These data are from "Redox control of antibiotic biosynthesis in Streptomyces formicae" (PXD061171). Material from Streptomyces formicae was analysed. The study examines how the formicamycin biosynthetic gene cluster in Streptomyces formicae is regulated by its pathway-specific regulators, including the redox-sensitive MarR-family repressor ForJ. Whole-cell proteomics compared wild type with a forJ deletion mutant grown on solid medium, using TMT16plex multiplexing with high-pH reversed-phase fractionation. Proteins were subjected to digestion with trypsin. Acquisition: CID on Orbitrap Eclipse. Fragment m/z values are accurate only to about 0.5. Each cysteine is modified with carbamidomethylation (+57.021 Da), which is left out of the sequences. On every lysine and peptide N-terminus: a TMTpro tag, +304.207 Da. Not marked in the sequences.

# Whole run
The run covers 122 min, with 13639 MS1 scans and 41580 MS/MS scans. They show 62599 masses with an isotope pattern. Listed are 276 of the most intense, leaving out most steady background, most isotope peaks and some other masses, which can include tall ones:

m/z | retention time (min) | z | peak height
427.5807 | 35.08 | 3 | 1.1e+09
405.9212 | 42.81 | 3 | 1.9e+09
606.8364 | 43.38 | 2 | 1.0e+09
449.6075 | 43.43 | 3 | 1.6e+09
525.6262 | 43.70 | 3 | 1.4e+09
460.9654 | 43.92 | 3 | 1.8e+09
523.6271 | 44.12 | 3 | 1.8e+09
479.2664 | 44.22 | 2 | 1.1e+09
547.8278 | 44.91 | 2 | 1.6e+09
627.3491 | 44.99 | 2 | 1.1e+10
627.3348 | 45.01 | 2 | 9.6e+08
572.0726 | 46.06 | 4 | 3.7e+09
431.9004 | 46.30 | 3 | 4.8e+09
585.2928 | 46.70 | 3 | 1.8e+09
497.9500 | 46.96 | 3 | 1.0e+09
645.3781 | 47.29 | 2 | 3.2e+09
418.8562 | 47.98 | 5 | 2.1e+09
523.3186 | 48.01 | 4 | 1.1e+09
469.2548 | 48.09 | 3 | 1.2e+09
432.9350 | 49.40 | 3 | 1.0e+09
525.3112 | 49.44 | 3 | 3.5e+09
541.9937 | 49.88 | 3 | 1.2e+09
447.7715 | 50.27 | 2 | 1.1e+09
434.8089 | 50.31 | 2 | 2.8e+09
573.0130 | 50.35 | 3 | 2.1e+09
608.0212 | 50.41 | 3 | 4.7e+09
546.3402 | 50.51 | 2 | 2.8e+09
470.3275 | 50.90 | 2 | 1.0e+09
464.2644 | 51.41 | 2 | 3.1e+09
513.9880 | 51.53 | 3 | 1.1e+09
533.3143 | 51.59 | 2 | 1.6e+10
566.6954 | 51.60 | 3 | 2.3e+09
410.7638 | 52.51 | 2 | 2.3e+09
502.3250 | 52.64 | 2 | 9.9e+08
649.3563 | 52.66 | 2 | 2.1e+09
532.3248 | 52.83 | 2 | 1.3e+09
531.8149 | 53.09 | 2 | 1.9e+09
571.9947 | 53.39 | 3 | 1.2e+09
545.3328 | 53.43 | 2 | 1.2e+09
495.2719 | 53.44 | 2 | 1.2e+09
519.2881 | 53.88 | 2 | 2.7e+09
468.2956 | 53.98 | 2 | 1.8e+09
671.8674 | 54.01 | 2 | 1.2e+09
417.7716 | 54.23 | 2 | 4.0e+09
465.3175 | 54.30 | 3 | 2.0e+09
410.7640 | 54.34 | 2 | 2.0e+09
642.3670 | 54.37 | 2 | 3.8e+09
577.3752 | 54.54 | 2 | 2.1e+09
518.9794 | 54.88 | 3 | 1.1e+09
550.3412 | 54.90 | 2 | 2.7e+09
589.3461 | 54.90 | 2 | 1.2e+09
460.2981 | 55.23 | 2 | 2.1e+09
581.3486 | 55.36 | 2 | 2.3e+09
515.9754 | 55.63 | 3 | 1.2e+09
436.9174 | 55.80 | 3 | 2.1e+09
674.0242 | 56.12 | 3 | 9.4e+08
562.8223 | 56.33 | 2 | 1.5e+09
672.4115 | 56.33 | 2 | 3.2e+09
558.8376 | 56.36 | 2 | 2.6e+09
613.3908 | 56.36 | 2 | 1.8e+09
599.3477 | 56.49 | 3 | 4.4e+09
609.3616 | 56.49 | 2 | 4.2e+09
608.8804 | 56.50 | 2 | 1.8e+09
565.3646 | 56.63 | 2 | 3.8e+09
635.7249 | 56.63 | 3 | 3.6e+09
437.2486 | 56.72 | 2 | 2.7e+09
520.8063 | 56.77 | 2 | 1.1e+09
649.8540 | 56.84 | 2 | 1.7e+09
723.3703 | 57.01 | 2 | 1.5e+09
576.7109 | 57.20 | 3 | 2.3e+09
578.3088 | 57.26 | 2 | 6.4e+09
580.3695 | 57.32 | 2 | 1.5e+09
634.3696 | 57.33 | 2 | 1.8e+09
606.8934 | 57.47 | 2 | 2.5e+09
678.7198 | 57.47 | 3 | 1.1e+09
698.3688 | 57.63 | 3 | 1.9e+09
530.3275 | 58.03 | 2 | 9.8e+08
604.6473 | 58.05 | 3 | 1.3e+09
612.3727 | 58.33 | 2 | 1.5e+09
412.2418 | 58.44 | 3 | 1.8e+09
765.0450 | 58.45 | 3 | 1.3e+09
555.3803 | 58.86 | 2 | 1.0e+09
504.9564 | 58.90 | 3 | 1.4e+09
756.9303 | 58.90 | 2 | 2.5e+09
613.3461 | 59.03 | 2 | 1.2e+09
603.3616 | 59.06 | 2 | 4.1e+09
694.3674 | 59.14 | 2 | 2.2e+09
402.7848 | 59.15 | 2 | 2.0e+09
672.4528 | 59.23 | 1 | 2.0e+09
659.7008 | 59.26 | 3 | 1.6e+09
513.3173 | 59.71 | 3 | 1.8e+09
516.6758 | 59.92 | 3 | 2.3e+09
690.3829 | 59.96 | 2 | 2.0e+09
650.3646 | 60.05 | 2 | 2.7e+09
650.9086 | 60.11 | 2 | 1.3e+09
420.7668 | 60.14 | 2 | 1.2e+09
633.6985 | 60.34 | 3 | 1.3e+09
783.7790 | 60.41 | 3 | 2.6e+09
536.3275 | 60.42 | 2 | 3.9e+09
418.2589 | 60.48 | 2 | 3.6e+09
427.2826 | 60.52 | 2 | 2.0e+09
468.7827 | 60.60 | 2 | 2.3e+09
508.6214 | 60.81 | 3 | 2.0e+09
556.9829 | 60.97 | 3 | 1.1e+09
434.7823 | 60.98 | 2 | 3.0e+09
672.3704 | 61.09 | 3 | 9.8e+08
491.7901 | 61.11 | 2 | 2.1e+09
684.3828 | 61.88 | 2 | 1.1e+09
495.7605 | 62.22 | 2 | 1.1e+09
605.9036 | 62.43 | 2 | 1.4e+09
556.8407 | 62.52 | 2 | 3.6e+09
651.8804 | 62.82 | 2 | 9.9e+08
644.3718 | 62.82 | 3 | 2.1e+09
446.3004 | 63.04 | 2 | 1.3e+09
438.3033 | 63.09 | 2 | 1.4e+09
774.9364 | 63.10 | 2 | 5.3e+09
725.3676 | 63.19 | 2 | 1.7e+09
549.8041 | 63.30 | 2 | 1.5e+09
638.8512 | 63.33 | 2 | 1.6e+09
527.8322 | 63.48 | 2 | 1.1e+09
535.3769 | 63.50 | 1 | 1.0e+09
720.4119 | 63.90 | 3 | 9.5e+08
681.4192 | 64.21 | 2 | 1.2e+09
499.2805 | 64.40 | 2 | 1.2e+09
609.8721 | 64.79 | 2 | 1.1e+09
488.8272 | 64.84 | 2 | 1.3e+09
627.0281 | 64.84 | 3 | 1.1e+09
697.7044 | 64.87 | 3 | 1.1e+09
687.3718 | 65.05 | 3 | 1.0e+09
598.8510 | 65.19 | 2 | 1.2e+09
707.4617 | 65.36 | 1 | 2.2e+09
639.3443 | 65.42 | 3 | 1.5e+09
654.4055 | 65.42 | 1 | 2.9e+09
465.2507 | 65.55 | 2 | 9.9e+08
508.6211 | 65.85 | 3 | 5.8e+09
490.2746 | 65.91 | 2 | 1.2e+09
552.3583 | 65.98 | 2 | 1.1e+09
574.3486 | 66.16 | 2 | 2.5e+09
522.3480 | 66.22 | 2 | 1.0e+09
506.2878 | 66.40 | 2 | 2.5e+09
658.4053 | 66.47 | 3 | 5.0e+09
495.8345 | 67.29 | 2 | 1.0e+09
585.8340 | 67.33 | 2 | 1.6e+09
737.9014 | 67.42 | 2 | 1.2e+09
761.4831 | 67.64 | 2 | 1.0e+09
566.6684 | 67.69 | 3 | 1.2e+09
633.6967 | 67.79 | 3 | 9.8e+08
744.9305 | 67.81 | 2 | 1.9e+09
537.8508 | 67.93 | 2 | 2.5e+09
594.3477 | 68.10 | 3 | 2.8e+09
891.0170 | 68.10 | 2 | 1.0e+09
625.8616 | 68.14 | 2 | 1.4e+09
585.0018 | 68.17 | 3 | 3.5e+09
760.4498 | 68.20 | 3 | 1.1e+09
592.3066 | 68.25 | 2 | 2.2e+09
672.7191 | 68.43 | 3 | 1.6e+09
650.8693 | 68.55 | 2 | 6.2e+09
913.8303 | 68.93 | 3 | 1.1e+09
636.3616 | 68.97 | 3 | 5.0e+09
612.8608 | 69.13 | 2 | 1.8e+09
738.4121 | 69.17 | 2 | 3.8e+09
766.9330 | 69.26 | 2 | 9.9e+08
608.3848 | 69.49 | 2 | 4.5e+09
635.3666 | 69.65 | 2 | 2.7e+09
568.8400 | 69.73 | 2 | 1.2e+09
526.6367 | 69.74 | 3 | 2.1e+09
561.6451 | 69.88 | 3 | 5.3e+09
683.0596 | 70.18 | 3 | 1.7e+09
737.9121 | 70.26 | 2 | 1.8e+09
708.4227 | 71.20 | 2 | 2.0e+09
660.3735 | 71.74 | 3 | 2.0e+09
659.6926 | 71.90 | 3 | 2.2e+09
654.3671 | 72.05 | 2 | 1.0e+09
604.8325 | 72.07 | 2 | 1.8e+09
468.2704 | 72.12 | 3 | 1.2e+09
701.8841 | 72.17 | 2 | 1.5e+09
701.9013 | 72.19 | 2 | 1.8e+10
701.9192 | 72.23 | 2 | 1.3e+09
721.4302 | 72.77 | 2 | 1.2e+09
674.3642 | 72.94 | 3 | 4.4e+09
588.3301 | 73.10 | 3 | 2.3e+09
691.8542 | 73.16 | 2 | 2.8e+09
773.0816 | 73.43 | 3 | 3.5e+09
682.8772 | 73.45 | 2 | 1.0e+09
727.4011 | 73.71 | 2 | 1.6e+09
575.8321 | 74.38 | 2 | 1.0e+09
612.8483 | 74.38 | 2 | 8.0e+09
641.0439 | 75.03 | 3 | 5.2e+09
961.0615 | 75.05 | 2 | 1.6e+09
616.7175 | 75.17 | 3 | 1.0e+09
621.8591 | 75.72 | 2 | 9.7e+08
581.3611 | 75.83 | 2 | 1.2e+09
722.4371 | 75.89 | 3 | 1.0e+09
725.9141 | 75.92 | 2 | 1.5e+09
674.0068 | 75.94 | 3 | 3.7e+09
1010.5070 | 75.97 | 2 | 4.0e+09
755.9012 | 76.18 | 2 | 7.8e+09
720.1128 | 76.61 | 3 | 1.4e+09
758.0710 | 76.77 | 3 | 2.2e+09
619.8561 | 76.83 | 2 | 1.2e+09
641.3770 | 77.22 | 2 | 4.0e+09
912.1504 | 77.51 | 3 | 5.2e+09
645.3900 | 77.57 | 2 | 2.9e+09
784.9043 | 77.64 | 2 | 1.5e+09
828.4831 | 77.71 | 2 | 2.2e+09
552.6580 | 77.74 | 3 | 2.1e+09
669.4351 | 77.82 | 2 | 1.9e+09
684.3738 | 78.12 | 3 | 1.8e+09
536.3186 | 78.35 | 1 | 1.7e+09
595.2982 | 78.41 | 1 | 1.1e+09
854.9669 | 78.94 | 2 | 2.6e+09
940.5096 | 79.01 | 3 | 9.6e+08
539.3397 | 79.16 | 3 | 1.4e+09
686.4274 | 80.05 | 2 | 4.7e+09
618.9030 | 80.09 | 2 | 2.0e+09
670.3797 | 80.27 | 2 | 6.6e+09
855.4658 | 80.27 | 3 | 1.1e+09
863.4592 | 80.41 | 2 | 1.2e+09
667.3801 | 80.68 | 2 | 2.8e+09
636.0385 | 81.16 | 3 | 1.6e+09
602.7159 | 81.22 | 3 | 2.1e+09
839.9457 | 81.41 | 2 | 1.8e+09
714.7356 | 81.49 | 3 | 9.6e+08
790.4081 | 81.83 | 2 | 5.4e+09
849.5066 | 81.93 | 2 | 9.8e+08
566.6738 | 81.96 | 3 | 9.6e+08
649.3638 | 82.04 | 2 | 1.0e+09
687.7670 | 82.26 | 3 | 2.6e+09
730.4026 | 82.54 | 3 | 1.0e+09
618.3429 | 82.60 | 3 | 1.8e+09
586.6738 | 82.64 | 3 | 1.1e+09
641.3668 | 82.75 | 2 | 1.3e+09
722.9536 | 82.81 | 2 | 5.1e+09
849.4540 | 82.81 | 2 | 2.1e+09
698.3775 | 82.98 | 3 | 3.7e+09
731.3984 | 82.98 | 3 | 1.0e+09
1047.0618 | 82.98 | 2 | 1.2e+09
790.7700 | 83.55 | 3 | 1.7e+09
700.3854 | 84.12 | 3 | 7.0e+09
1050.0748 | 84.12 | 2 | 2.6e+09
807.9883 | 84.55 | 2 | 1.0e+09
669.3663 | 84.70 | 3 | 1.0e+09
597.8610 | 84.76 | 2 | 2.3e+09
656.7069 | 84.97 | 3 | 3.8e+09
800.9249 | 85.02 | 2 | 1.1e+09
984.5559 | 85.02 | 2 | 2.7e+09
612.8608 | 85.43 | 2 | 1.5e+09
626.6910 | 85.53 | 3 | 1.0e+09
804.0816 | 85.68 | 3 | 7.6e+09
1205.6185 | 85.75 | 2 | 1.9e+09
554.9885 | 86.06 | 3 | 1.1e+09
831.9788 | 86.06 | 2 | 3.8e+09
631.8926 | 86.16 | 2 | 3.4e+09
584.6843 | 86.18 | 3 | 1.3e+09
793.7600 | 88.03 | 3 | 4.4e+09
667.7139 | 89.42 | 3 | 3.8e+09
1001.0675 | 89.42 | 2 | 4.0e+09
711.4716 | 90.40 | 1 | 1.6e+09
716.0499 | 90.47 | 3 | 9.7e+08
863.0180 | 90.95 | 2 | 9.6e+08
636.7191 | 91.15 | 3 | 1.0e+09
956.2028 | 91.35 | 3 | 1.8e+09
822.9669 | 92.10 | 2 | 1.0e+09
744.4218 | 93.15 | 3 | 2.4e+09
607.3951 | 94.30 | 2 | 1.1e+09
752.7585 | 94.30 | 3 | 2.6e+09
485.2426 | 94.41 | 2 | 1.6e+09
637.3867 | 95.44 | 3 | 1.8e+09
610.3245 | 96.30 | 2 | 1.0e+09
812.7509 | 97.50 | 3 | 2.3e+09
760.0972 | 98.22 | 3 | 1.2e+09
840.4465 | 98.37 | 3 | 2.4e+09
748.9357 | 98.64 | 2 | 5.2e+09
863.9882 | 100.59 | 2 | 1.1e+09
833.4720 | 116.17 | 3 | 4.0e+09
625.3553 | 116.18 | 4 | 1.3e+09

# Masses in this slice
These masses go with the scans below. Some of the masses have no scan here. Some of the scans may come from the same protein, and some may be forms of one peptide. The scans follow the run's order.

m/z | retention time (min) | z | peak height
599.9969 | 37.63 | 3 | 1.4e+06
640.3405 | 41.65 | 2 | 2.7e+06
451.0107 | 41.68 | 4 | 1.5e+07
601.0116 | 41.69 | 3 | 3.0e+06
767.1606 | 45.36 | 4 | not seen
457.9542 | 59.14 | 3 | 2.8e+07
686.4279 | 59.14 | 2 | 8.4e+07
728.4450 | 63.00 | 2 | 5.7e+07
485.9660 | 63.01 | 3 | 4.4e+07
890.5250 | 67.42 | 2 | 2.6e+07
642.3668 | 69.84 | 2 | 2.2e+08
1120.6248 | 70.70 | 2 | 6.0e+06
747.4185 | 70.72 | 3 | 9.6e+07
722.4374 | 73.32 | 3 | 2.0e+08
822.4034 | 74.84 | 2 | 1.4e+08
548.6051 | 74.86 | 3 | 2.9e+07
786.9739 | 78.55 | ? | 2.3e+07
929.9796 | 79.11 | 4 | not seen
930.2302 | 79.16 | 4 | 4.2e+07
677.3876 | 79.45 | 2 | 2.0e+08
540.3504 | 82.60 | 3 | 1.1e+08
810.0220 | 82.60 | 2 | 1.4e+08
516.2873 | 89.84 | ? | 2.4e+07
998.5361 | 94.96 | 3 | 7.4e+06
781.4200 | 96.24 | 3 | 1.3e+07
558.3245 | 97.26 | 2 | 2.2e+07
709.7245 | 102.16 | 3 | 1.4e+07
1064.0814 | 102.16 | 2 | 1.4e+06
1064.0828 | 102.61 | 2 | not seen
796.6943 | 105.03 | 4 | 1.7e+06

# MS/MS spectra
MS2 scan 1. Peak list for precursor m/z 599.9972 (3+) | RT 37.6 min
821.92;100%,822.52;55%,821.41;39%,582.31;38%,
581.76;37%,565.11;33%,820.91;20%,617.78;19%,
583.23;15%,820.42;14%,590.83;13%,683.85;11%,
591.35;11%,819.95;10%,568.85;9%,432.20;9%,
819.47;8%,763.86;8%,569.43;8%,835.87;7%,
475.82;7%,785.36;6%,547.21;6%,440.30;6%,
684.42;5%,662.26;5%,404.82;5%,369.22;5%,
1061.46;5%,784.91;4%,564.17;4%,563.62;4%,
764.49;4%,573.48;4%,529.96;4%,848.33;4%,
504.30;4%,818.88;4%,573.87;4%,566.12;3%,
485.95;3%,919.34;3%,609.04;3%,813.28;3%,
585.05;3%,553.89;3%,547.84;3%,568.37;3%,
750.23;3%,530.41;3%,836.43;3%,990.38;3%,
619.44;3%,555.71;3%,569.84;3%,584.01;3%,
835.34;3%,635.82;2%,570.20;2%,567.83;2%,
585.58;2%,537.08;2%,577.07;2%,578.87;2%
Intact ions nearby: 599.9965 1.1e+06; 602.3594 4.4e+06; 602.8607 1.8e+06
Shortlist:
1) KAAAGETECPR, 0.90
From: N-acetylmuramoyl-L-alanine amidase (KY5_7686c, A0A291QMJ0)
Annotation: 432.20 is y3; 662.26 is y5; 848.33 is y7; 919.34 is y8; 990.38 is y9; 1061.46 is y10; 568.85 is b6++; 683.85 is b8++

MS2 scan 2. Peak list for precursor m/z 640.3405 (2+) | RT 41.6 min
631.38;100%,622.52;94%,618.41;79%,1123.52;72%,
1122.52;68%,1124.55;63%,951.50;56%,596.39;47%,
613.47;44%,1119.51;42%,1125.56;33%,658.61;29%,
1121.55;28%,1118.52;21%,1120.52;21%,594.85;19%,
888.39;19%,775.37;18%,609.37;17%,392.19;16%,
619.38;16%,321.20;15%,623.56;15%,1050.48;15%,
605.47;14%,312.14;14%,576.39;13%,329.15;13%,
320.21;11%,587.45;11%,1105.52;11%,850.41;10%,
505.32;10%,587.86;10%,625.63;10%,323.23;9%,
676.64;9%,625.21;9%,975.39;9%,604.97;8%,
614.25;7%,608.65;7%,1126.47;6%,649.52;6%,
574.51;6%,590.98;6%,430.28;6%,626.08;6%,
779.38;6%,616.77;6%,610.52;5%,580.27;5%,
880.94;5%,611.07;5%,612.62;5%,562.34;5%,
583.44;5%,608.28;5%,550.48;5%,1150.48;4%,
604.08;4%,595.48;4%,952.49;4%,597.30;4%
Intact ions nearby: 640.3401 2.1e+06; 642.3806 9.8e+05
Shortlist:
1) SIGGCATPGR, 0.99
From: Large ribosomal subunit protein uL3 (rplC, A0A291QEC9)
Annotation: 329.15 is y3; 430.28 is y4; 775.37 is y8; 888.39 is y9; 392.19 is b1; 505.32 is b2; 562.34 is b3; 619.38 is b4; 779.38 is b5; 850.41 is b6; 951.50 is b7; 1105.52 is b9; 312.14 is y3-NH3; 631.38 is parent-H2O++; 952.49 is b7 iso1

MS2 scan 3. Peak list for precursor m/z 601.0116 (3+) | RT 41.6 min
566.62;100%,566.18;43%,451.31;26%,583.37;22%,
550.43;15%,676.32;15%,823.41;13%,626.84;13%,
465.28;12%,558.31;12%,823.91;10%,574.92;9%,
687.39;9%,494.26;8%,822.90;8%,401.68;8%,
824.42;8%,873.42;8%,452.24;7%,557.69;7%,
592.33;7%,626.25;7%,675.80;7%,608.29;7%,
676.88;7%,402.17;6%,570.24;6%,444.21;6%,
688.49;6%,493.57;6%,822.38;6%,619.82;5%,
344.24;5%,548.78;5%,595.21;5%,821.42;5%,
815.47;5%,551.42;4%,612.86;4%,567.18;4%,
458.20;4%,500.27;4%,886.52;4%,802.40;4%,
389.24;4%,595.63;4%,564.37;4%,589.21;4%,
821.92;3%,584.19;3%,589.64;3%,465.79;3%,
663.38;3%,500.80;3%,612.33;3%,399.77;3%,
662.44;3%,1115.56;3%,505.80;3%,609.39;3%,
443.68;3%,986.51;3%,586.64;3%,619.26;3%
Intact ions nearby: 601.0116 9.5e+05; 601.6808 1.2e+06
Shortlist:
1) STDGHIAQHVK, 0.99
From: N-acetylmuramoyl-L-alanine amidase (KY5_7686c, A0A291QMJ0)
Annotation: 451.31 is y1; 550.43 is y2; 687.39 is y3; 815.47 is y4; 886.52 is y5; 500.27 is y6++; 608.29 is b3; 802.40 is b5; 986.51 is b7; 494.26 is b7++; 676.32 is b10++; 465.28 is a2; 452.24 is y1 iso1; 551.42 is y2 iso1; 609.39 is b3 iso1

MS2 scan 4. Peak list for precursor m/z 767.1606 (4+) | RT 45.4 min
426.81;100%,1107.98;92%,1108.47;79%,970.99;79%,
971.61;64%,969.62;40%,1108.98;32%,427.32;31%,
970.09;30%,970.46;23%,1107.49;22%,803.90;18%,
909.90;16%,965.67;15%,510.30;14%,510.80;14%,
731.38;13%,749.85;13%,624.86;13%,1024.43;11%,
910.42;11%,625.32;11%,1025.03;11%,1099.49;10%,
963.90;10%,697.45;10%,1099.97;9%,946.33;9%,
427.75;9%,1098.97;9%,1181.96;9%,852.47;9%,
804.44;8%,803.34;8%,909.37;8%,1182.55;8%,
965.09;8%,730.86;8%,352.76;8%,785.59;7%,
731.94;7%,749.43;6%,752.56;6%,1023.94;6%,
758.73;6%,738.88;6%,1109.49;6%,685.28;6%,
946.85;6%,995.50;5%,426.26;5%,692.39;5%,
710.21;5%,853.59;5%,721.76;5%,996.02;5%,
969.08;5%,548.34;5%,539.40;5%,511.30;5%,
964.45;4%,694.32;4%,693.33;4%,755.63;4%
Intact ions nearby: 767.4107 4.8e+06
Shortlist:
1) KDPQGNPDYGNHDLSDRPK, 0.99
From: N-acetylmuramoyl-L-alanine amidase (KY5_7686c, A0A291QMJ0)
Annotation: 548.34 is y2; 352.76 is y3++; 510.30 is y6++; 909.90 is y13++; 1107.98 is y17++; 852.47 is b2; 426.81 is b2++; 539.40 is b4++; 624.86 is b6++; 731.38 is b8++; 1024.43 is b13++; 749.85 is b15+++; 1181.96 is b16++; 803.34 is y11++ or b9-H2O++; 853.59 is b2 iso1

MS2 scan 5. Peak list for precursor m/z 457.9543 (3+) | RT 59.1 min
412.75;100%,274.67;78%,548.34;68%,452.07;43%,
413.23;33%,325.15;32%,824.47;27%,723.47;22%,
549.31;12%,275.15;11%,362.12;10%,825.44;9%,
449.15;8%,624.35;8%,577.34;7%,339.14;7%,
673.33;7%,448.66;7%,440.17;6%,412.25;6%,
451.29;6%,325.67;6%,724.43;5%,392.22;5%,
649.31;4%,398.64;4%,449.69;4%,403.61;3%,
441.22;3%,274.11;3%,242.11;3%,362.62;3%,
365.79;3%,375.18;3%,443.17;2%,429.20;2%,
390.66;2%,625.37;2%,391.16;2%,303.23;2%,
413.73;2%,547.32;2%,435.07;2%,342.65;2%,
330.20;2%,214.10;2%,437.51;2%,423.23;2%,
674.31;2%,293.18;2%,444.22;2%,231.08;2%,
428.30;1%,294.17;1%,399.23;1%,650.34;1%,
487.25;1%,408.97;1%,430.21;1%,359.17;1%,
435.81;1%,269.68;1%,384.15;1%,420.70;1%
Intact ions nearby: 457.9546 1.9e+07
Shortlist:
1) GYVVTPK, 0.98
From: N-acetylmuramoyl-L-alanine amidase (KY5_7686c, A0A291QMJ0)
Annotation: 451.29 is y1; 548.34 is y2; 274.67 is y2++; 649.31 is y3; 325.15 is y3++; 624.35 is b3; 723.47 is b4; 824.47 is b5; 412.75 is b5++; 362.12 is b1 or b4++; 452.07 is parent-H2O+++; 549.31 is y2 iso1; 625.37 is b3 iso1; 650.34 is y3 iso1; 724.43 is b4 iso1; 825.44 is b5 iso1

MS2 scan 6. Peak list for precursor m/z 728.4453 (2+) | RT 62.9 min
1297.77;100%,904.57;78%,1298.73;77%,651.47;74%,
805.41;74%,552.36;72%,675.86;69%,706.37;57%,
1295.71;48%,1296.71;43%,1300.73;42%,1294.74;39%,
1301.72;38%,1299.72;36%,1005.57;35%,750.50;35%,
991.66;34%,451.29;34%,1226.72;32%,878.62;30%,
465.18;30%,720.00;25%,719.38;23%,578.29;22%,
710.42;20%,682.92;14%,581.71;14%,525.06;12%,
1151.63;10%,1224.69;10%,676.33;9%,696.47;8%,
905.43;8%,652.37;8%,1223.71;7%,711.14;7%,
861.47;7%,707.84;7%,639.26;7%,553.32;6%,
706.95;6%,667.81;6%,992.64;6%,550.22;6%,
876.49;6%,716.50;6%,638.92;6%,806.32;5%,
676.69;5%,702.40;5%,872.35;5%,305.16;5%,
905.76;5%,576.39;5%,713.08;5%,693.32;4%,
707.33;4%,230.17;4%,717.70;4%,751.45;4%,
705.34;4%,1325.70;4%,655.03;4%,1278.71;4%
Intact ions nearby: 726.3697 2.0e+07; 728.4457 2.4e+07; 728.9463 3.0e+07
Shortlist:
1) CLQVVTK, 0.99
From: Tat pathway signal sequence domain protein (KY5_6312, A0A291QHP4)
Annotation: 451.29 is y1; 552.36 is y2; 651.47 is y3; 750.50 is y4; 878.62 is y5; 991.66 is y6; 465.18 is b1; 578.29 is b2; 706.37 is b3; 805.41 is b4; 904.57 is b5; 1005.57 is b6; 861.47 is y5-NH3; 550.22 is a2; 876.49 is a5; 719.38 is parent-H2O++; 553.32 is y2 iso1; 652.37 is y3 iso1; 751.45 is y4 iso1; 806.32 is b4 iso1; 905.43 is b5 iso1; 992.64 is y6 iso1

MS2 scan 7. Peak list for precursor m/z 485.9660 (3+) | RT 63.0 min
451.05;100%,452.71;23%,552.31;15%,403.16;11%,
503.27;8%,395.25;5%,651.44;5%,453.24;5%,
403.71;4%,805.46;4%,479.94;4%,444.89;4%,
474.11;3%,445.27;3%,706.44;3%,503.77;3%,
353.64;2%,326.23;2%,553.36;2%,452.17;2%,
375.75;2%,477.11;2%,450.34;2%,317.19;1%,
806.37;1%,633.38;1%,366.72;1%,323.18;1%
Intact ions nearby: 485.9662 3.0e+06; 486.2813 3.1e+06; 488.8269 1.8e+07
The same neutral mass as scan 6, at another charge and at about the same time. Recurring here: that scan's b3, b4, y1, y2 and y3.
Shortlist:
1) CLQVVTK, 0.99
From: Tat pathway signal sequence domain protein (KY5_6312, A0A291QHP4)
Annotation: 451.05 is y1; 552.31 is y2; 651.44 is y3; 326.23 is y3++; 706.44 is b3; 805.46 is b4; 403.16 is b4++; 452.71 is b5++; 503.27 is b6++; 452.17 is y1 iso1; 553.36 is y2 iso1; 806.37 is b4 iso1

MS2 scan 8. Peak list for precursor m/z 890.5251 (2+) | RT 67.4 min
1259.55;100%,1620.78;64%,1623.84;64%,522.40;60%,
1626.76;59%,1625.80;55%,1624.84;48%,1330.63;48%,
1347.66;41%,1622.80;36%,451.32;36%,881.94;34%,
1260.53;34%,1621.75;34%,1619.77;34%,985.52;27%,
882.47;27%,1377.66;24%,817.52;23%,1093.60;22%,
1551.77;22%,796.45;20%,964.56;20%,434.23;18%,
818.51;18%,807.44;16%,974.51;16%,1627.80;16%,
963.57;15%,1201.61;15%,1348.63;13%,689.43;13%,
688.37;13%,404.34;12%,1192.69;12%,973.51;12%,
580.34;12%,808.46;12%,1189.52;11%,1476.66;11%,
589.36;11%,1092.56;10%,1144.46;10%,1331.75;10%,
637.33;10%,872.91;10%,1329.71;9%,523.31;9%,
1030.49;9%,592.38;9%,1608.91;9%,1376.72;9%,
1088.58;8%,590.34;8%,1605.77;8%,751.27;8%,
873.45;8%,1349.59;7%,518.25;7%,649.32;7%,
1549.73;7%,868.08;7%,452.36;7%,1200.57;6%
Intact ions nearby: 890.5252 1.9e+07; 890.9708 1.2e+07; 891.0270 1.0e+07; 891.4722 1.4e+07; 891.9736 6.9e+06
Shortlist:
1) VNAVEGVNIEK, 0.90
From: Succinate--CoA ligase [ADP-forming] subunit beta (sucC, A0A291QEH8)
Annotation: 451.32 is y1; 580.34 is y2; 807.44 is y4; 963.57 is y6; 1092.56 is y7; 1376.72 is y10; 404.34 is b1; 518.25 is b2; 589.36 is b3; 688.37 is b4; 817.52 is b5; 973.51 is b7; 1200.57 is b9; 1329.71 is b10; 434.23 is y1-NH3; 881.94 is parent-H2O++; 452.36 is y1 iso1

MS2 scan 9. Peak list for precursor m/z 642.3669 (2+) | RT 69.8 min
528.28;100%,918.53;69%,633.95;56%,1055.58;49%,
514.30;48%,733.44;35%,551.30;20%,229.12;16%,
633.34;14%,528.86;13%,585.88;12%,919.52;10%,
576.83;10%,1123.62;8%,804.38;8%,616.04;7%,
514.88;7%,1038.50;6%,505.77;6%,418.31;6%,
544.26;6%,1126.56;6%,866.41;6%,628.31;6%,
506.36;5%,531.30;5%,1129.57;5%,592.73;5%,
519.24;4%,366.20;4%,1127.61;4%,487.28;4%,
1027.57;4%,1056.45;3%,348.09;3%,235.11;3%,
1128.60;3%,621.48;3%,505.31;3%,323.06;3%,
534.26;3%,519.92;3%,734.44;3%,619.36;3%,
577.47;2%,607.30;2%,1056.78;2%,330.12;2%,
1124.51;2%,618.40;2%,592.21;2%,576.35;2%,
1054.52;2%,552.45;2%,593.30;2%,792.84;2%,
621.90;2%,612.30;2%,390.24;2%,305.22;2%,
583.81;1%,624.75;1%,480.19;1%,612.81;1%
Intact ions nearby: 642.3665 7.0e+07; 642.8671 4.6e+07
Shortlist:
1) ILSDANHPL, 0.99
From: Succinate--CoA ligase [ADP-forming] subunit beta (sucC, A0A291QEH8)
Annotation: 229.12 is y2; 366.20 is y3; 551.30 is y5; 866.41 is y8; 418.31 is b1; 531.30 is b2; 618.40 is b3; 733.44 is b4; 804.38 is b5; 918.53 is b6; 1055.58 is b7; 528.28 is b7++; 576.83 is b8++; 534.26 is y5-NH3; 1038.50 is b7-NH3; 1027.57 is a7; 633.34 is parent-H2O++; 552.45 is y5 iso1; 734.44 is b4 iso1; 919.52 is b6 iso1; 1056.45 is b7 iso1

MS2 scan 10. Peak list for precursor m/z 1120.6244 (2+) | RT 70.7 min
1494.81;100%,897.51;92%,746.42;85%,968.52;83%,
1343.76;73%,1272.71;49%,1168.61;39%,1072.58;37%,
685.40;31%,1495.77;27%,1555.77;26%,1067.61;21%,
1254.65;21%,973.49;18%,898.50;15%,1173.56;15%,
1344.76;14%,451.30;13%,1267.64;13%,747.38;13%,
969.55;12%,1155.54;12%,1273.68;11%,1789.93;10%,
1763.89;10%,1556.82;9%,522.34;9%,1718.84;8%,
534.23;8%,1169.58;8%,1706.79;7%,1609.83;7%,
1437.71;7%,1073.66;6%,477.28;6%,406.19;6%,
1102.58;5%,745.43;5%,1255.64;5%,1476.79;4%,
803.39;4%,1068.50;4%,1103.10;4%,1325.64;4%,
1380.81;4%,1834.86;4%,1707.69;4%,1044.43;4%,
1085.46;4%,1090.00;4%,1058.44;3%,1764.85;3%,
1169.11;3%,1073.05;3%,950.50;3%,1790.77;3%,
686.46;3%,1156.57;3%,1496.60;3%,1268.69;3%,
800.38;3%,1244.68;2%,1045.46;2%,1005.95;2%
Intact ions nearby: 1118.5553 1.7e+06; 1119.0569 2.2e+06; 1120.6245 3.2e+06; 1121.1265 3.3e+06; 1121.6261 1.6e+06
Shortlist:
1) TAGPN(deam)GGLVTVAPDYAK, 0.98
From: N-acetylmuramoyl-L-alanine amidase (KY5_7686c, A0A291QMJ0)
Annotation: 451.30 is y1; 522.34 is y2; 685.40 is y3; 800.38 is y4; 897.51 is y5; 968.52 is y6; 1067.61 is y7; 1168.61 is y8; 1267.64 is y9; 1380.81 is y10; 1437.71 is y11; 1494.81 is y12; 1609.83 is y13; 1706.79 is y14; 1763.89 is y15; 1834.86 is y16; 406.19 is b1; 477.28 is b2; 534.23 is b3; 746.42 is b5; 803.39 is b6; 973.49 is b8; 1072.58 is b9; 1173.56 is b10; 1272.71 is b11; 1343.76 is b12; 1555.77 is b14; 1718.84 is b15; 1789.93 is b16; 950.50 is y6-H2O; 1476.79 is y12-H2O; 1155.54 is b10-H2O; 1254.65 is b11-H2O; 1325.64 is b12-H2O; 1244.68 is a11; 686.46 is y3 iso1; 747.38 is b5 iso1; 898.50 is y5 iso1; 969.55 is y6 iso1; 1068.50 is y7 iso1; 1268.69 is y9 iso1; 1273.68 is b11 iso1; 1344.76 is b12 iso1; 1495.77 is y12 iso1; 1556.82 is b14 iso1; 1707.69 is y14 iso1; 1764.85 is y15 iso1; 1790.77 is b16 iso1

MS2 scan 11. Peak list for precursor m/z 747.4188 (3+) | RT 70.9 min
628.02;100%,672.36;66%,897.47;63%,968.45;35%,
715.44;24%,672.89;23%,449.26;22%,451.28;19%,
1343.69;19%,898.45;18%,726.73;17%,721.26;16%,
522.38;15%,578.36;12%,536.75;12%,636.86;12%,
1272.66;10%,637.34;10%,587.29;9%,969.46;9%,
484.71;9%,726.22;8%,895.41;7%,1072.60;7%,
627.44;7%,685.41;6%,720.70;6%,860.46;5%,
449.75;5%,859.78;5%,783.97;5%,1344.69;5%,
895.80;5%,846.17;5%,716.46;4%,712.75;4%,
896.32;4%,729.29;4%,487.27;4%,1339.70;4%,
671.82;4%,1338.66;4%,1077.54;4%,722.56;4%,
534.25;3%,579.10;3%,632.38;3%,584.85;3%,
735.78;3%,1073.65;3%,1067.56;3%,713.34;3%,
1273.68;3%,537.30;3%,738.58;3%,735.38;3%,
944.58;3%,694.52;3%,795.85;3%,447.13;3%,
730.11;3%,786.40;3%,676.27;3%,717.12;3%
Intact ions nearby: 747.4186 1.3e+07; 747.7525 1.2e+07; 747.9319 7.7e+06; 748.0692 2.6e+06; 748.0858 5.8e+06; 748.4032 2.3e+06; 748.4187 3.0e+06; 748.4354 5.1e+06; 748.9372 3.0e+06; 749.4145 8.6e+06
Same neutral mass as scan 10, at another charge and at about the same time. The peaks in common include that scan's b11, b12, y1, y2, y3, y5, y6 and y7.
Shortlist:
1) TAGPN(deam)GGLVTVAPDYAK, 0.75
From: N-acetylmuramoyl-L-alanine amidase (KY5_7686c, A0A291QMJ0), if the peptide is right
Annotation: 451.28 is y1; 522.38 is y2; 685.41 is y3; 897.47 is y5; 968.45 is y6; 484.71 is y6++; 1067.56 is y7; 584.85 is y8++; 534.25 is b3; 860.46 is b7; 487.27 is b8++; 1072.60 is b9; 536.75 is b9++; 587.29 is b10++; 1272.66 is b11; 636.86 is b11++; 1343.69 is b12; 672.36 is b12++; 721.26 is b13++; 895.41 is b16++; 786.40 is b6-NH3; 578.36 is b10-H2O++; 628.02 is b11-H2O++; 449.26 is a2 or y5++; 898.45 is y5 iso1; 969.46 is y6 iso1; 1073.65 is b9 iso1; 1273.68 is b11 iso1; 1344.69 is b12 iso1

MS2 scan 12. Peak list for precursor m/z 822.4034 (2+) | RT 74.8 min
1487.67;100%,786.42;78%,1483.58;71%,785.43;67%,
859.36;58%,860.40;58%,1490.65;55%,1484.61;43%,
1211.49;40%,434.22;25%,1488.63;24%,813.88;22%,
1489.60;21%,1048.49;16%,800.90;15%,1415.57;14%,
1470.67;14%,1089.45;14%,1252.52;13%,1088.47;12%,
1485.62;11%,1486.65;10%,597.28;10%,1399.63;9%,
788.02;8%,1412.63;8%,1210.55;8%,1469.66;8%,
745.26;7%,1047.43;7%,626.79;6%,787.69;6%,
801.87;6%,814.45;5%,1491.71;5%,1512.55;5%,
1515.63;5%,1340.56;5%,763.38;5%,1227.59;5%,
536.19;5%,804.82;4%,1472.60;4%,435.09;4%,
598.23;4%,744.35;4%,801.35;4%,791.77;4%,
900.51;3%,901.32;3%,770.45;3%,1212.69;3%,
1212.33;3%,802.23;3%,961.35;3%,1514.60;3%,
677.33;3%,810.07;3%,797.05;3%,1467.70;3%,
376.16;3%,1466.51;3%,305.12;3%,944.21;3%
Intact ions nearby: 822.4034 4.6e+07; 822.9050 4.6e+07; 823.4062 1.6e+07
Shortlist:
1) EYFDTQYFAR, 0.99
From: SnoaL-like domain-containing protein (KY5_6731, A0A291QJ47)
Annotation: 785.43 is y6; 900.51 is y7; 1047.43 is y8; 1210.55 is y9; 434.22 is b1; 597.28 is b2; 744.35 is b3; 859.36 is b4; 1088.47 is b6; 1469.66 is b9; 376.16 is y3-NH3; 435.09 is b1 iso1; 598.23 is b2 iso1

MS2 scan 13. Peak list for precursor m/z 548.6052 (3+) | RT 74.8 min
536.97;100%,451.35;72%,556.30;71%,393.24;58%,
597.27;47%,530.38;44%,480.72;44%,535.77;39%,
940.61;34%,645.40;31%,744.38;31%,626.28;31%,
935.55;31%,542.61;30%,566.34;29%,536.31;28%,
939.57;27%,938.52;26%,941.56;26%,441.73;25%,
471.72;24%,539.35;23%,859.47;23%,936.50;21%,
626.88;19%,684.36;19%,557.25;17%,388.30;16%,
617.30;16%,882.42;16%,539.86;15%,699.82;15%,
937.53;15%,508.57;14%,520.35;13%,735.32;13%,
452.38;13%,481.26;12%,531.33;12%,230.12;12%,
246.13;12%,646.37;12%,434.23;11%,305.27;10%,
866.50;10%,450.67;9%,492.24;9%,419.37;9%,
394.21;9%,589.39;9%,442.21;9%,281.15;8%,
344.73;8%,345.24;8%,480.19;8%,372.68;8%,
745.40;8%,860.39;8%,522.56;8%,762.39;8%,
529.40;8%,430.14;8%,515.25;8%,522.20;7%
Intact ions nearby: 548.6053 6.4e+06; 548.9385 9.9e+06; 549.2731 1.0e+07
Same neutral mass as scan 12, at another charge and at about the same time. Shared peaks include scan 12's b1, b2, b3 and b4.
Shortlist:
1) EYFDTQYFAR, 0.99
From: SnoaL-like domain-containing protein (KY5_6731, A0A291QJ47)
Annotation: 246.13 is y2; 393.24 is y3; 556.30 is y4; 684.36 is y5; 450.67 is y7++; 434.23 is b1; 597.27 is b2; 744.38 is b3; 859.47 is b4; 430.14 is b4++; 480.72 is b5++; 626.28 is b7++; 699.82 is b8++; 735.32 is b9++; 515.25 is y8-H2O++; 471.72 is b5-H2O++; 535.77 is b6-H2O++; 617.30 is b7-H2O++; 394.21 is y3 iso1; 557.25 is y4 iso1; 745.40 is b3 iso1; 860.39 is b4 iso1

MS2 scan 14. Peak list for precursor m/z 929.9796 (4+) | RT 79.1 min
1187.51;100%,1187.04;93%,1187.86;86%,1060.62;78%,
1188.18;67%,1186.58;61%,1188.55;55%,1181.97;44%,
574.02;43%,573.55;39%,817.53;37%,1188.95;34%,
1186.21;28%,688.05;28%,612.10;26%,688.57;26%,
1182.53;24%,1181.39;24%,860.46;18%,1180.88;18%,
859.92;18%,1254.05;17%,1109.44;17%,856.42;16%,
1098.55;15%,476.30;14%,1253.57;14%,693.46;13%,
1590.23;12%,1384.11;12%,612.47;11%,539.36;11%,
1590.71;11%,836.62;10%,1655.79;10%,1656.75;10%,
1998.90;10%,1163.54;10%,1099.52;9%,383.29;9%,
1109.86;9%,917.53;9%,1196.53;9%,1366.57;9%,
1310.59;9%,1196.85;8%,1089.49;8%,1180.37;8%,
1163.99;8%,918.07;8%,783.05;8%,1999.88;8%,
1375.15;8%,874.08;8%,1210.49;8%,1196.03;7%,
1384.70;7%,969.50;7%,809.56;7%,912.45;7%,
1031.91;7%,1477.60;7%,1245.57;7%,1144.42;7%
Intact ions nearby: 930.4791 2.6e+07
Shortlist:
1) SFPGYLELSNQDLDDLRQPSGEGETGKR, 0.99
From: Cysteine--tRNA ligase (cysS, A0A291QB06)
Annotation: 383.29 is y4++; 476.30 is y6++; 859.92 is y13++; 917.53 is y14++; 612.10 is y14+++; 1031.91 is y16++; 688.05 is y16+++; 1089.49 is y17++; 1210.49 is y19++; 1254.05 is y20++; 874.08 is y21+++; 1590.23 is y26++; 1060.62 is y26+++; 1109.44 is y27+++; 539.36 is b2; 693.46 is b4; 856.42 is b5; 969.50 is b6; 1098.55 is b7; 1655.79 is b12; 1998.90 is b15; 1384.11 is b22++; 1181.97 is b27+++; 1384.70 is a10; 1099.52 is b7 iso1; 1656.75 is b12 iso1; 1999.88 is b15 iso1

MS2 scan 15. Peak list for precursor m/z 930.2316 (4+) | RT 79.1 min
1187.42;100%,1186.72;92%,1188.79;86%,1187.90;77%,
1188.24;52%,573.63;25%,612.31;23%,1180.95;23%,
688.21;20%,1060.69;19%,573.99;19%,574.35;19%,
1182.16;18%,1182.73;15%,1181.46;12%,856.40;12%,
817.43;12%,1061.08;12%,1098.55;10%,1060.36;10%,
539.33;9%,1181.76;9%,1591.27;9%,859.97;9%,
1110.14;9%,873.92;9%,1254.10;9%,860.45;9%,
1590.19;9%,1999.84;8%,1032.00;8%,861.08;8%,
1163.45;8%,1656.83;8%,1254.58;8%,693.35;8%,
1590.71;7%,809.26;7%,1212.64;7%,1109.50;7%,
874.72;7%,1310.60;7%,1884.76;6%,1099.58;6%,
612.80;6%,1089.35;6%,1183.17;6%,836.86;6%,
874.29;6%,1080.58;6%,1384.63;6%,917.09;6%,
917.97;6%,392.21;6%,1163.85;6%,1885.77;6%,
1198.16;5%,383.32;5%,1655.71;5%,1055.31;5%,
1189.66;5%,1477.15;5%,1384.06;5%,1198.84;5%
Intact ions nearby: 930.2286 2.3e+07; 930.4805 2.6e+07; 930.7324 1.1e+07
Shortlist:
1) SFPGYLELSNQDLDDLRQPSGEGETGKR as its M+1 isotope, 0.50
2) SFPGYLELSN(deam)QDLDDLRQPSGEGETGKR, 0.25
3) SFPGYLELSNQDLDDLRQ(deam)PSGEGETGKR, 0.15
4) SFPGYLELSNQ(deam)DLDDLRQPSGEGETGKR, 0.10
Deamidation and a 13C precursor both add about 1 Da.
From: Cysteine--tRNA ligase (cysS, A0A291QB06)
Annotation, taking the likeliest candidate: 383.32 is y4++; 612.80 is y9++; 859.97 is y13++; 612.31 is y14+++; 1032.00 is y16++; 688.21 is y16+++; 1089.35 is y17++; 1254.10 is y20++; 873.92 is y21+++; 1590.19 is y26++; 1060.36 is y26+++; 1109.50 is y27+++; 392.21 is b1; 539.33 is b2; 693.35 is b4; 856.40 is b5; 1098.55 is b7; 1655.71 is b12; 1198.84 is b18++; 1384.06 is b22++; 1477.15 is b24++; 1384.63 is a10; 1099.58 is b7 iso1

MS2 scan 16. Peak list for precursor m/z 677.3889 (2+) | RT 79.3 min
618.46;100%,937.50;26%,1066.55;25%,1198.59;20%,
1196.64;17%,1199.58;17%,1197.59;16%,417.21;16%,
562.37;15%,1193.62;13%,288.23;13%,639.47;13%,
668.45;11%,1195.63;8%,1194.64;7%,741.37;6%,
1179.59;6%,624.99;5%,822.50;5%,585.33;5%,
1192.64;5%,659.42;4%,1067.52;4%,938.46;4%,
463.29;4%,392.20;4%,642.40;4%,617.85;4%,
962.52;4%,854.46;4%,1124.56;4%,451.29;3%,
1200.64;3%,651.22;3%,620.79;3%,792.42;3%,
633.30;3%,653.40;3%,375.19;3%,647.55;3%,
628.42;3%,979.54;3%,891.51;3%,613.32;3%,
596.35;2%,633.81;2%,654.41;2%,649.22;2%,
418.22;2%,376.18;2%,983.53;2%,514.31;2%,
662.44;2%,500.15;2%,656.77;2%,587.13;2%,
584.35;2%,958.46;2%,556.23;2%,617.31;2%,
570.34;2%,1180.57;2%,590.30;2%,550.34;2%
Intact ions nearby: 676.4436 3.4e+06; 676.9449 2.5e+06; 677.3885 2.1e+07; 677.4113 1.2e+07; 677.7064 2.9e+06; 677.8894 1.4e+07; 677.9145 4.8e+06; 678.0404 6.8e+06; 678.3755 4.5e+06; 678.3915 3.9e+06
Shortlist:
1) SAVIFDELR, 0.99
From: Transcriptional regulator, MarR family (KY5_3610, A0A291QAQ1)
Annotation: 288.23 is y2; 417.21 is y3; 792.42 is y6; 891.51 is y7; 962.52 is y8; 392.20 is b1; 463.29 is b2; 562.37 is b3; 822.50 is b5; 937.50 is b6; 1066.55 is b7; 1179.59 is b8; 514.31 is y4-H2O; 668.45 is parent-H2O++; 418.22 is y3 iso1; 938.46 is b6 iso1; 1067.52 is b7 iso1; 1180.57 is b8 iso1

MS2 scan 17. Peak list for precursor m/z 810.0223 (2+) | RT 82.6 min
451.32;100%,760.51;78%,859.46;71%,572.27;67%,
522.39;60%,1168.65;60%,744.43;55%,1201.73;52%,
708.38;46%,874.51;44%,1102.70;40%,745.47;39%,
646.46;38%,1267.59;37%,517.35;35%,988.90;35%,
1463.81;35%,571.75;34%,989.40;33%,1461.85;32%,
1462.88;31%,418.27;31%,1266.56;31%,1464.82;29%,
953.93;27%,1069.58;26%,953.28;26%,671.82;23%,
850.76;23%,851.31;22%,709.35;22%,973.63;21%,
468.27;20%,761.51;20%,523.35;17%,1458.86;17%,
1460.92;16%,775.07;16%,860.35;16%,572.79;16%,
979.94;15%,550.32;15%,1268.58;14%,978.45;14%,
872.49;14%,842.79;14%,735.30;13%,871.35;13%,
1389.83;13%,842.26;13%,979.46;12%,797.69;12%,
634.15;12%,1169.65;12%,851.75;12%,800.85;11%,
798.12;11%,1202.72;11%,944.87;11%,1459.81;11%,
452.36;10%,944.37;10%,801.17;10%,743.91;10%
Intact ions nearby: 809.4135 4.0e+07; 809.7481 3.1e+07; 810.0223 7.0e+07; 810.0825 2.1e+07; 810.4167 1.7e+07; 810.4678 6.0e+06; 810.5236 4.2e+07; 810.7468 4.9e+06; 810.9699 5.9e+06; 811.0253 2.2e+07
Shortlist:
1) LVEVNPLVK, 0.99
From: Succinate--CoA ligase [ADP-forming] subunit beta (sucC, A0A291QEH8)
Annotation: 451.32 is y1; 550.32 is y2; 760.51 is y4; 874.51 is y5; 973.63 is y6; 1102.70 is y7; 1201.73 is y8; 418.27 is b1; 517.35 is b2; 646.46 is b3; 859.46 is b5; 1069.58 is b7; 1168.65 is b8; 800.85 is parent-H2O++; 452.36 is y1 iso1; 761.51 is y4 iso1; 860.35 is b5 iso1; 1169.65 is b8 iso1; 1202.72 is y8 iso1

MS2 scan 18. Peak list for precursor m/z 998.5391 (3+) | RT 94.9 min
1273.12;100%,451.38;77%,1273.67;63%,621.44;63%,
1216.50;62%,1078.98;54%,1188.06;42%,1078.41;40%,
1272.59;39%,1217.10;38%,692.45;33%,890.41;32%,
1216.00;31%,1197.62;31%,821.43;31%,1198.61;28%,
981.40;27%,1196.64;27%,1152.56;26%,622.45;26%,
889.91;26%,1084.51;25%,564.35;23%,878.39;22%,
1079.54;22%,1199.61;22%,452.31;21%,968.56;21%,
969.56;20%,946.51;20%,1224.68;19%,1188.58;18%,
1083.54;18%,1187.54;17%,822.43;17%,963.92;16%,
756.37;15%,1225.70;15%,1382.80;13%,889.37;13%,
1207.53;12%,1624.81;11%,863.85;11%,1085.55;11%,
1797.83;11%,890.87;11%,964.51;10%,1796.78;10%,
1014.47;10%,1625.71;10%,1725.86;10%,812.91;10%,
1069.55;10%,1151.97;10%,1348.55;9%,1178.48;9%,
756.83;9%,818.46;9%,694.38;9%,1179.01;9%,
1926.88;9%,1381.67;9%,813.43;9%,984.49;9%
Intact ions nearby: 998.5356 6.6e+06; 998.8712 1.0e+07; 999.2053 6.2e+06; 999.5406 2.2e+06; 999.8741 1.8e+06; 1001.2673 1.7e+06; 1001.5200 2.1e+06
Shortlist:
1) TAGASEYVLGQELTAETFEAGIK, 0.99
From: Large ribosomal subunit protein uL3 (rplC, A0A291QEC9)
Annotation: 451.38 is y1; 564.35 is y2; 621.44 is y3; 692.45 is y4; 968.56 is y6; 1069.55 is y7; 1198.61 is y8; 984.49 is b7; 1083.54 is b8; 1196.64 is b9; 1381.67 is b11; 756.37 is b12++; 812.91 is b13++; 1187.54 is b20++; 1216.00 is b21++; 1272.59 is b22++; 821.43 is b6 or y5; 1151.97 is y18++ or b19++; 452.31 is y1 iso1; 622.45 is y3 iso1; 1199.61 is y8 iso1

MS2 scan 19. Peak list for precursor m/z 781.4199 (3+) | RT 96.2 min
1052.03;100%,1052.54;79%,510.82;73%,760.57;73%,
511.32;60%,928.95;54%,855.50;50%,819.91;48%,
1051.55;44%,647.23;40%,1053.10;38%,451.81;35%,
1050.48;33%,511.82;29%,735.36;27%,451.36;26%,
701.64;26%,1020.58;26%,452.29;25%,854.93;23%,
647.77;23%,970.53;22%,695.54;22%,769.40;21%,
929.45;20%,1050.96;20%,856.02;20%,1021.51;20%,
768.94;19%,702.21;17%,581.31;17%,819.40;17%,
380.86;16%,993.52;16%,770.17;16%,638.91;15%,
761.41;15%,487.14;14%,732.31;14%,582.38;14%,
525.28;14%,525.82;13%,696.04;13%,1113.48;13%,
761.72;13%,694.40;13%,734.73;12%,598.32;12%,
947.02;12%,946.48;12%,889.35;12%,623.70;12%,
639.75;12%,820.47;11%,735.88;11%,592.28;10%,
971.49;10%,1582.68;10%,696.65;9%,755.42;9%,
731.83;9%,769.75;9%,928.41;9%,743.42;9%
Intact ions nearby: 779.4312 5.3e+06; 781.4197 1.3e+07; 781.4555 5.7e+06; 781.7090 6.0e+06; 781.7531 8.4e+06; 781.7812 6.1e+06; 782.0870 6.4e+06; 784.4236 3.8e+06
Shortlist: unknown

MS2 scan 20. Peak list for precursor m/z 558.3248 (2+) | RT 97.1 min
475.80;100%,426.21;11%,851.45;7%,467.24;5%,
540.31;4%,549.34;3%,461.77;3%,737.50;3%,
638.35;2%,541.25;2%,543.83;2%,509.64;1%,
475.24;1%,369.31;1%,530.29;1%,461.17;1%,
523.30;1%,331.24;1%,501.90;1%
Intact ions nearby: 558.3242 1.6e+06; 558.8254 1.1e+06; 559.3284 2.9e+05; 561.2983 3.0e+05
Shortlist:
1) SVFVNVF, 0.80
From: Succinate--CoA ligase [ADP-forming] subunit beta (sucC, A0A291QEH8), if the peptide is right
Annotation: 737.50 is b4; 851.45 is b5; 549.34 is parent-H2O++

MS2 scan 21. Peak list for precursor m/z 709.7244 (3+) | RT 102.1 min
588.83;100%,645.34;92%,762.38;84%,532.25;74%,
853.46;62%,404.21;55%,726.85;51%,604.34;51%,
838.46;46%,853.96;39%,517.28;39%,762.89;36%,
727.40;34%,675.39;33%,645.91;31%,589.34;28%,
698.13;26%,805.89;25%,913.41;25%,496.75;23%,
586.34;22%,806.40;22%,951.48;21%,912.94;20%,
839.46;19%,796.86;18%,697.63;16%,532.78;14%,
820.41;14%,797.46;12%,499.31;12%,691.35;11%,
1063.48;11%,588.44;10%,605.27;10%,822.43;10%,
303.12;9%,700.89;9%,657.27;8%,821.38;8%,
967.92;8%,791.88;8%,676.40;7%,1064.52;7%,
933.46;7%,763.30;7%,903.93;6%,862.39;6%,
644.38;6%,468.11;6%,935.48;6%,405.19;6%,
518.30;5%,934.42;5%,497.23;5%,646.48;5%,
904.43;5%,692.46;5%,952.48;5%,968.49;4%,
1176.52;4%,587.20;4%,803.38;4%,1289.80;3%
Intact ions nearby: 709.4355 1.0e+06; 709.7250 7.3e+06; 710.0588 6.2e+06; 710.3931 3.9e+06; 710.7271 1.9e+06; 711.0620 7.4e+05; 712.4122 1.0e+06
Shortlist:
1) TDTEAIGALLYASLTQR, 0.99
From: Serine/threonine protein kinase (KY5_4050, A0A291QBX3)
Annotation: 303.12 is y2; 404.21 is y3; 517.28 is y4; 604.34 is y5; 675.39 is y6; 838.46 is y7; 951.48 is y8; 822.43 is b5; 935.48 is b6; 496.75 is b7++; 1063.48 is b8; 532.25 is b8++; 1176.52 is b9; 588.83 is b9++; 1289.80 is b10; 645.34 is b10++; 726.85 is b11++; 762.38 is b12++; 805.89 is b13++; 862.39 is b14++; 913.41 is b15++; 499.31 is y4-H2O; 586.34 is y5-H2O; 657.27 is y6-H2O; 820.41 is y7-H2O; 644.38 is y12-H2O++; 796.86 is b13-H2O++; 853.46 is b14-H2O++; 903.93 is b15-H2O++; 967.92 is b16-H2O++; 405.19 is y3 iso1; 518.30 is y4 iso1; 587.20 is y5-H2O iso1; 605.27 is y5 iso1; 676.40 is y6 iso1; 839.46 is y7 iso1; 952.48 is y8 iso1

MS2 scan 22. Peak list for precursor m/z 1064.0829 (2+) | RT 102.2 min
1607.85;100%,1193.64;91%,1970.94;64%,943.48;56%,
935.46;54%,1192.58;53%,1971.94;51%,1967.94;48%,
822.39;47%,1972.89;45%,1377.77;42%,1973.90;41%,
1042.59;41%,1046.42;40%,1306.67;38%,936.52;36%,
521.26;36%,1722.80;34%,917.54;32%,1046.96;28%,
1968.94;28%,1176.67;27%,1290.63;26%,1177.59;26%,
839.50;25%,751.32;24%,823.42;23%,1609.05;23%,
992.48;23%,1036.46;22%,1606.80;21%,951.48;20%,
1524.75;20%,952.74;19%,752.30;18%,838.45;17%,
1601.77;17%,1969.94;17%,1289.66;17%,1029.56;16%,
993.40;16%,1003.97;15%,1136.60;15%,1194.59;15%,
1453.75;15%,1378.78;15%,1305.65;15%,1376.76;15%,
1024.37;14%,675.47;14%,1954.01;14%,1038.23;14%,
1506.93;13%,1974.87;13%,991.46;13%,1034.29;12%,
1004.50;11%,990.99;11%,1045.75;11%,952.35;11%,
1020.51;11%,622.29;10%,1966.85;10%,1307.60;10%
Same neutral mass as scan 21, at another charge and at about the same time. Shared peaks include scan 21's b5, b6, b9, b10, y6, y7 and y8.
Shortlist:
1) TDTEAIGALLYASLTQR, 0.99
From: Serine/threonine protein kinase (KY5_4050, A0A291QBX3)
Annotation: 675.47 is y6; 838.45 is y7; 951.48 is y8; 1192.58 is y11; 1305.65 is y12; 1376.76 is y13; 1606.80 is y15; 521.26 is b2; 622.29 is b3; 751.32 is b4; 822.39 is b5; 935.46 is b6; 992.48 is b7; 1176.67 is b9; 1289.66 is b10; 917.54 is b6-H2O; 823.42 is b5 iso1; 936.52 is b6 iso1; 952.35 is y8 iso1; 993.40 is b7 iso1

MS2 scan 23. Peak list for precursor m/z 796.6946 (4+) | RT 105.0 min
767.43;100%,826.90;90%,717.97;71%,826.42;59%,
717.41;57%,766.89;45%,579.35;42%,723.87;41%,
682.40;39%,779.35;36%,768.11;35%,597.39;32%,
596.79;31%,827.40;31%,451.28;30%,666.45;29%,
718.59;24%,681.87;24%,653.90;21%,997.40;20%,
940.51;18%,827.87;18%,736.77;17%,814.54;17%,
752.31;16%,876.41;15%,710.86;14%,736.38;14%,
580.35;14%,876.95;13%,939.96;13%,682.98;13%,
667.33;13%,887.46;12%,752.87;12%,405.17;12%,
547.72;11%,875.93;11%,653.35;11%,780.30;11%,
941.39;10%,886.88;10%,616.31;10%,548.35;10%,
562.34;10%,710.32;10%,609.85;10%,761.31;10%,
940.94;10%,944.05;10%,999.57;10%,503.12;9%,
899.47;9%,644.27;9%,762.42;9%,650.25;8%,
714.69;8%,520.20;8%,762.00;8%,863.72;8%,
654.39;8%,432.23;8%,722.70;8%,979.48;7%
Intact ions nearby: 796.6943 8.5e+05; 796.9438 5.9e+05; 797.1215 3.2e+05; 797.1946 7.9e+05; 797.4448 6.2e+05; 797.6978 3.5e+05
Shortlist: not identified

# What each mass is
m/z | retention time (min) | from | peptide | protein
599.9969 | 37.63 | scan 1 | KAAAGETECPR | N-acetylmuramoyl-L-alanine amidase (A0A291QMJ0)
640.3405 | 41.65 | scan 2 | SIGGCATPGR | rplC
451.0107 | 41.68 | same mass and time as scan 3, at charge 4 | STDGHIAQHVK | N-acetylmuramoyl-L-alanine amidase (A0A291QMJ0)
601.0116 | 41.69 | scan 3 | STDGHIAQHVK | N-acetylmuramoyl-L-alanine amidase (A0A291QMJ0)
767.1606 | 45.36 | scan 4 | KDPQGNPDYGNHDLSDRPK | N-acetylmuramoyl-L-alanine amidase (A0A291QMJ0)
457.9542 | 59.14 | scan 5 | GYVVTPK | N-acetylmuramoyl-L-alanine amidase (A0A291QMJ0)
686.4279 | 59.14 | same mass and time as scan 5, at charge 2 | GYVVTPK | N-acetylmuramoyl-L-alanine amidase (A0A291QMJ0)
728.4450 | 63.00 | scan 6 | CLQVVTK | Tat pathway signal sequence domain protein (A0A291QHP4)
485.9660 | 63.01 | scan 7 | CLQVVTK | Tat pathway signal sequence domain protein (A0A291QHP4)
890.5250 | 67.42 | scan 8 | VNAVEGVNIEK | sucC
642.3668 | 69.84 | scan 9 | ILSDANHPL | sucC
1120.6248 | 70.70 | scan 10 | TAGPN(deam)GGLVTVAPDYAK | N-acetylmuramoyl-L-alanine amidase (A0A291QMJ0)
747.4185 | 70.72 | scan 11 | TAGPN(deam)GGLVTVAPDYAK (uncertain) | N-acetylmuramoyl-L-alanine amidase (A0A291QMJ0), if the peptide is right
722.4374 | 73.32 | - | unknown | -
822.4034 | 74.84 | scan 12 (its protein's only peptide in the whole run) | EYFDTQYFAR | SnoaL-like domain-containing protein (A0A291QJ47) (rests on one peptide)
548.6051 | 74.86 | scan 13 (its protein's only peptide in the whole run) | EYFDTQYFAR | SnoaL-like domain-containing protein (A0A291QJ47) (rests on one peptide)
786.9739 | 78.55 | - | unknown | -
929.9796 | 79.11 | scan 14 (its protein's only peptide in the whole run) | SFPGYLELSNQDLDDLRQPSGEGETGKR | cysS (rests on one peptide)
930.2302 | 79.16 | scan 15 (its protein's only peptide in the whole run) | SFPGYLELSNQDLDDLRQPSGEGETGKR as its M+1 isotope (uncertain) | cysS (rests on one peptide)
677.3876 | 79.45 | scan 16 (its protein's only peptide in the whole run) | SAVIFDELR | Transcriptional regulator, MarR family (A0A291QAQ1) (rests on one peptide)
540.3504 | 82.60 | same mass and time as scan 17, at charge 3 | LVEVNPLVK | sucC
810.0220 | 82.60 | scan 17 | LVEVNPLVK | sucC
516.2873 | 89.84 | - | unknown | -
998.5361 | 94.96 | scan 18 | TAGASEYVLGQELTAETFEAGIK | rplC
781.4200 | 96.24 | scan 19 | unknown | -
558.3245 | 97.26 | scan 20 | SVFVNVF (uncertain) | sucC, if the peptide is right
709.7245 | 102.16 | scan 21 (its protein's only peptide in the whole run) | TDTEAIGALLYASLTQR | Serine/threonine protein kinase (A0A291QBX3) (rests on one peptide)
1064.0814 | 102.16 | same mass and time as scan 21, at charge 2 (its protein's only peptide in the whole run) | TDTEAIGALLYASLTQR | Serine/threonine protein kinase (A0A291QBX3) (rests on one peptide)
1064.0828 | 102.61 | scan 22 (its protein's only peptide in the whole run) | TDTEAIGALLYASLTQR | Serine/threonine protein kinase (A0A291QBX3) (rests on one peptide)
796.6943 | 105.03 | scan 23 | unknown | -

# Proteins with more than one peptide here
- Scans 1, 3, 4, 5 and 10: 5 peptides of N-acetylmuramoyl-L-alanine amidase (KY5_7686c, A0A291QMJ0). These scans cover residues 254-264, 279-297, 334-344, 446-462 and 562-568 of its 663 residues. Scan 11 may belong here too.
- Scans 2 and 18: 2 peptides of Large ribosomal subunit protein uL3 (rplC, A0A291QEC9). These scans cover residues 88-110 and 149-158 of its 214 residues.
- Scans 8, 9 and 17: 3 peptides of Succinate--CoA ligase [ADP-forming] subunit beta (sucC, A0A291QEH8). These scans cover residues 142-152, 188-196 and 363-371 of its 392 residues. Scan 20 may belong here too.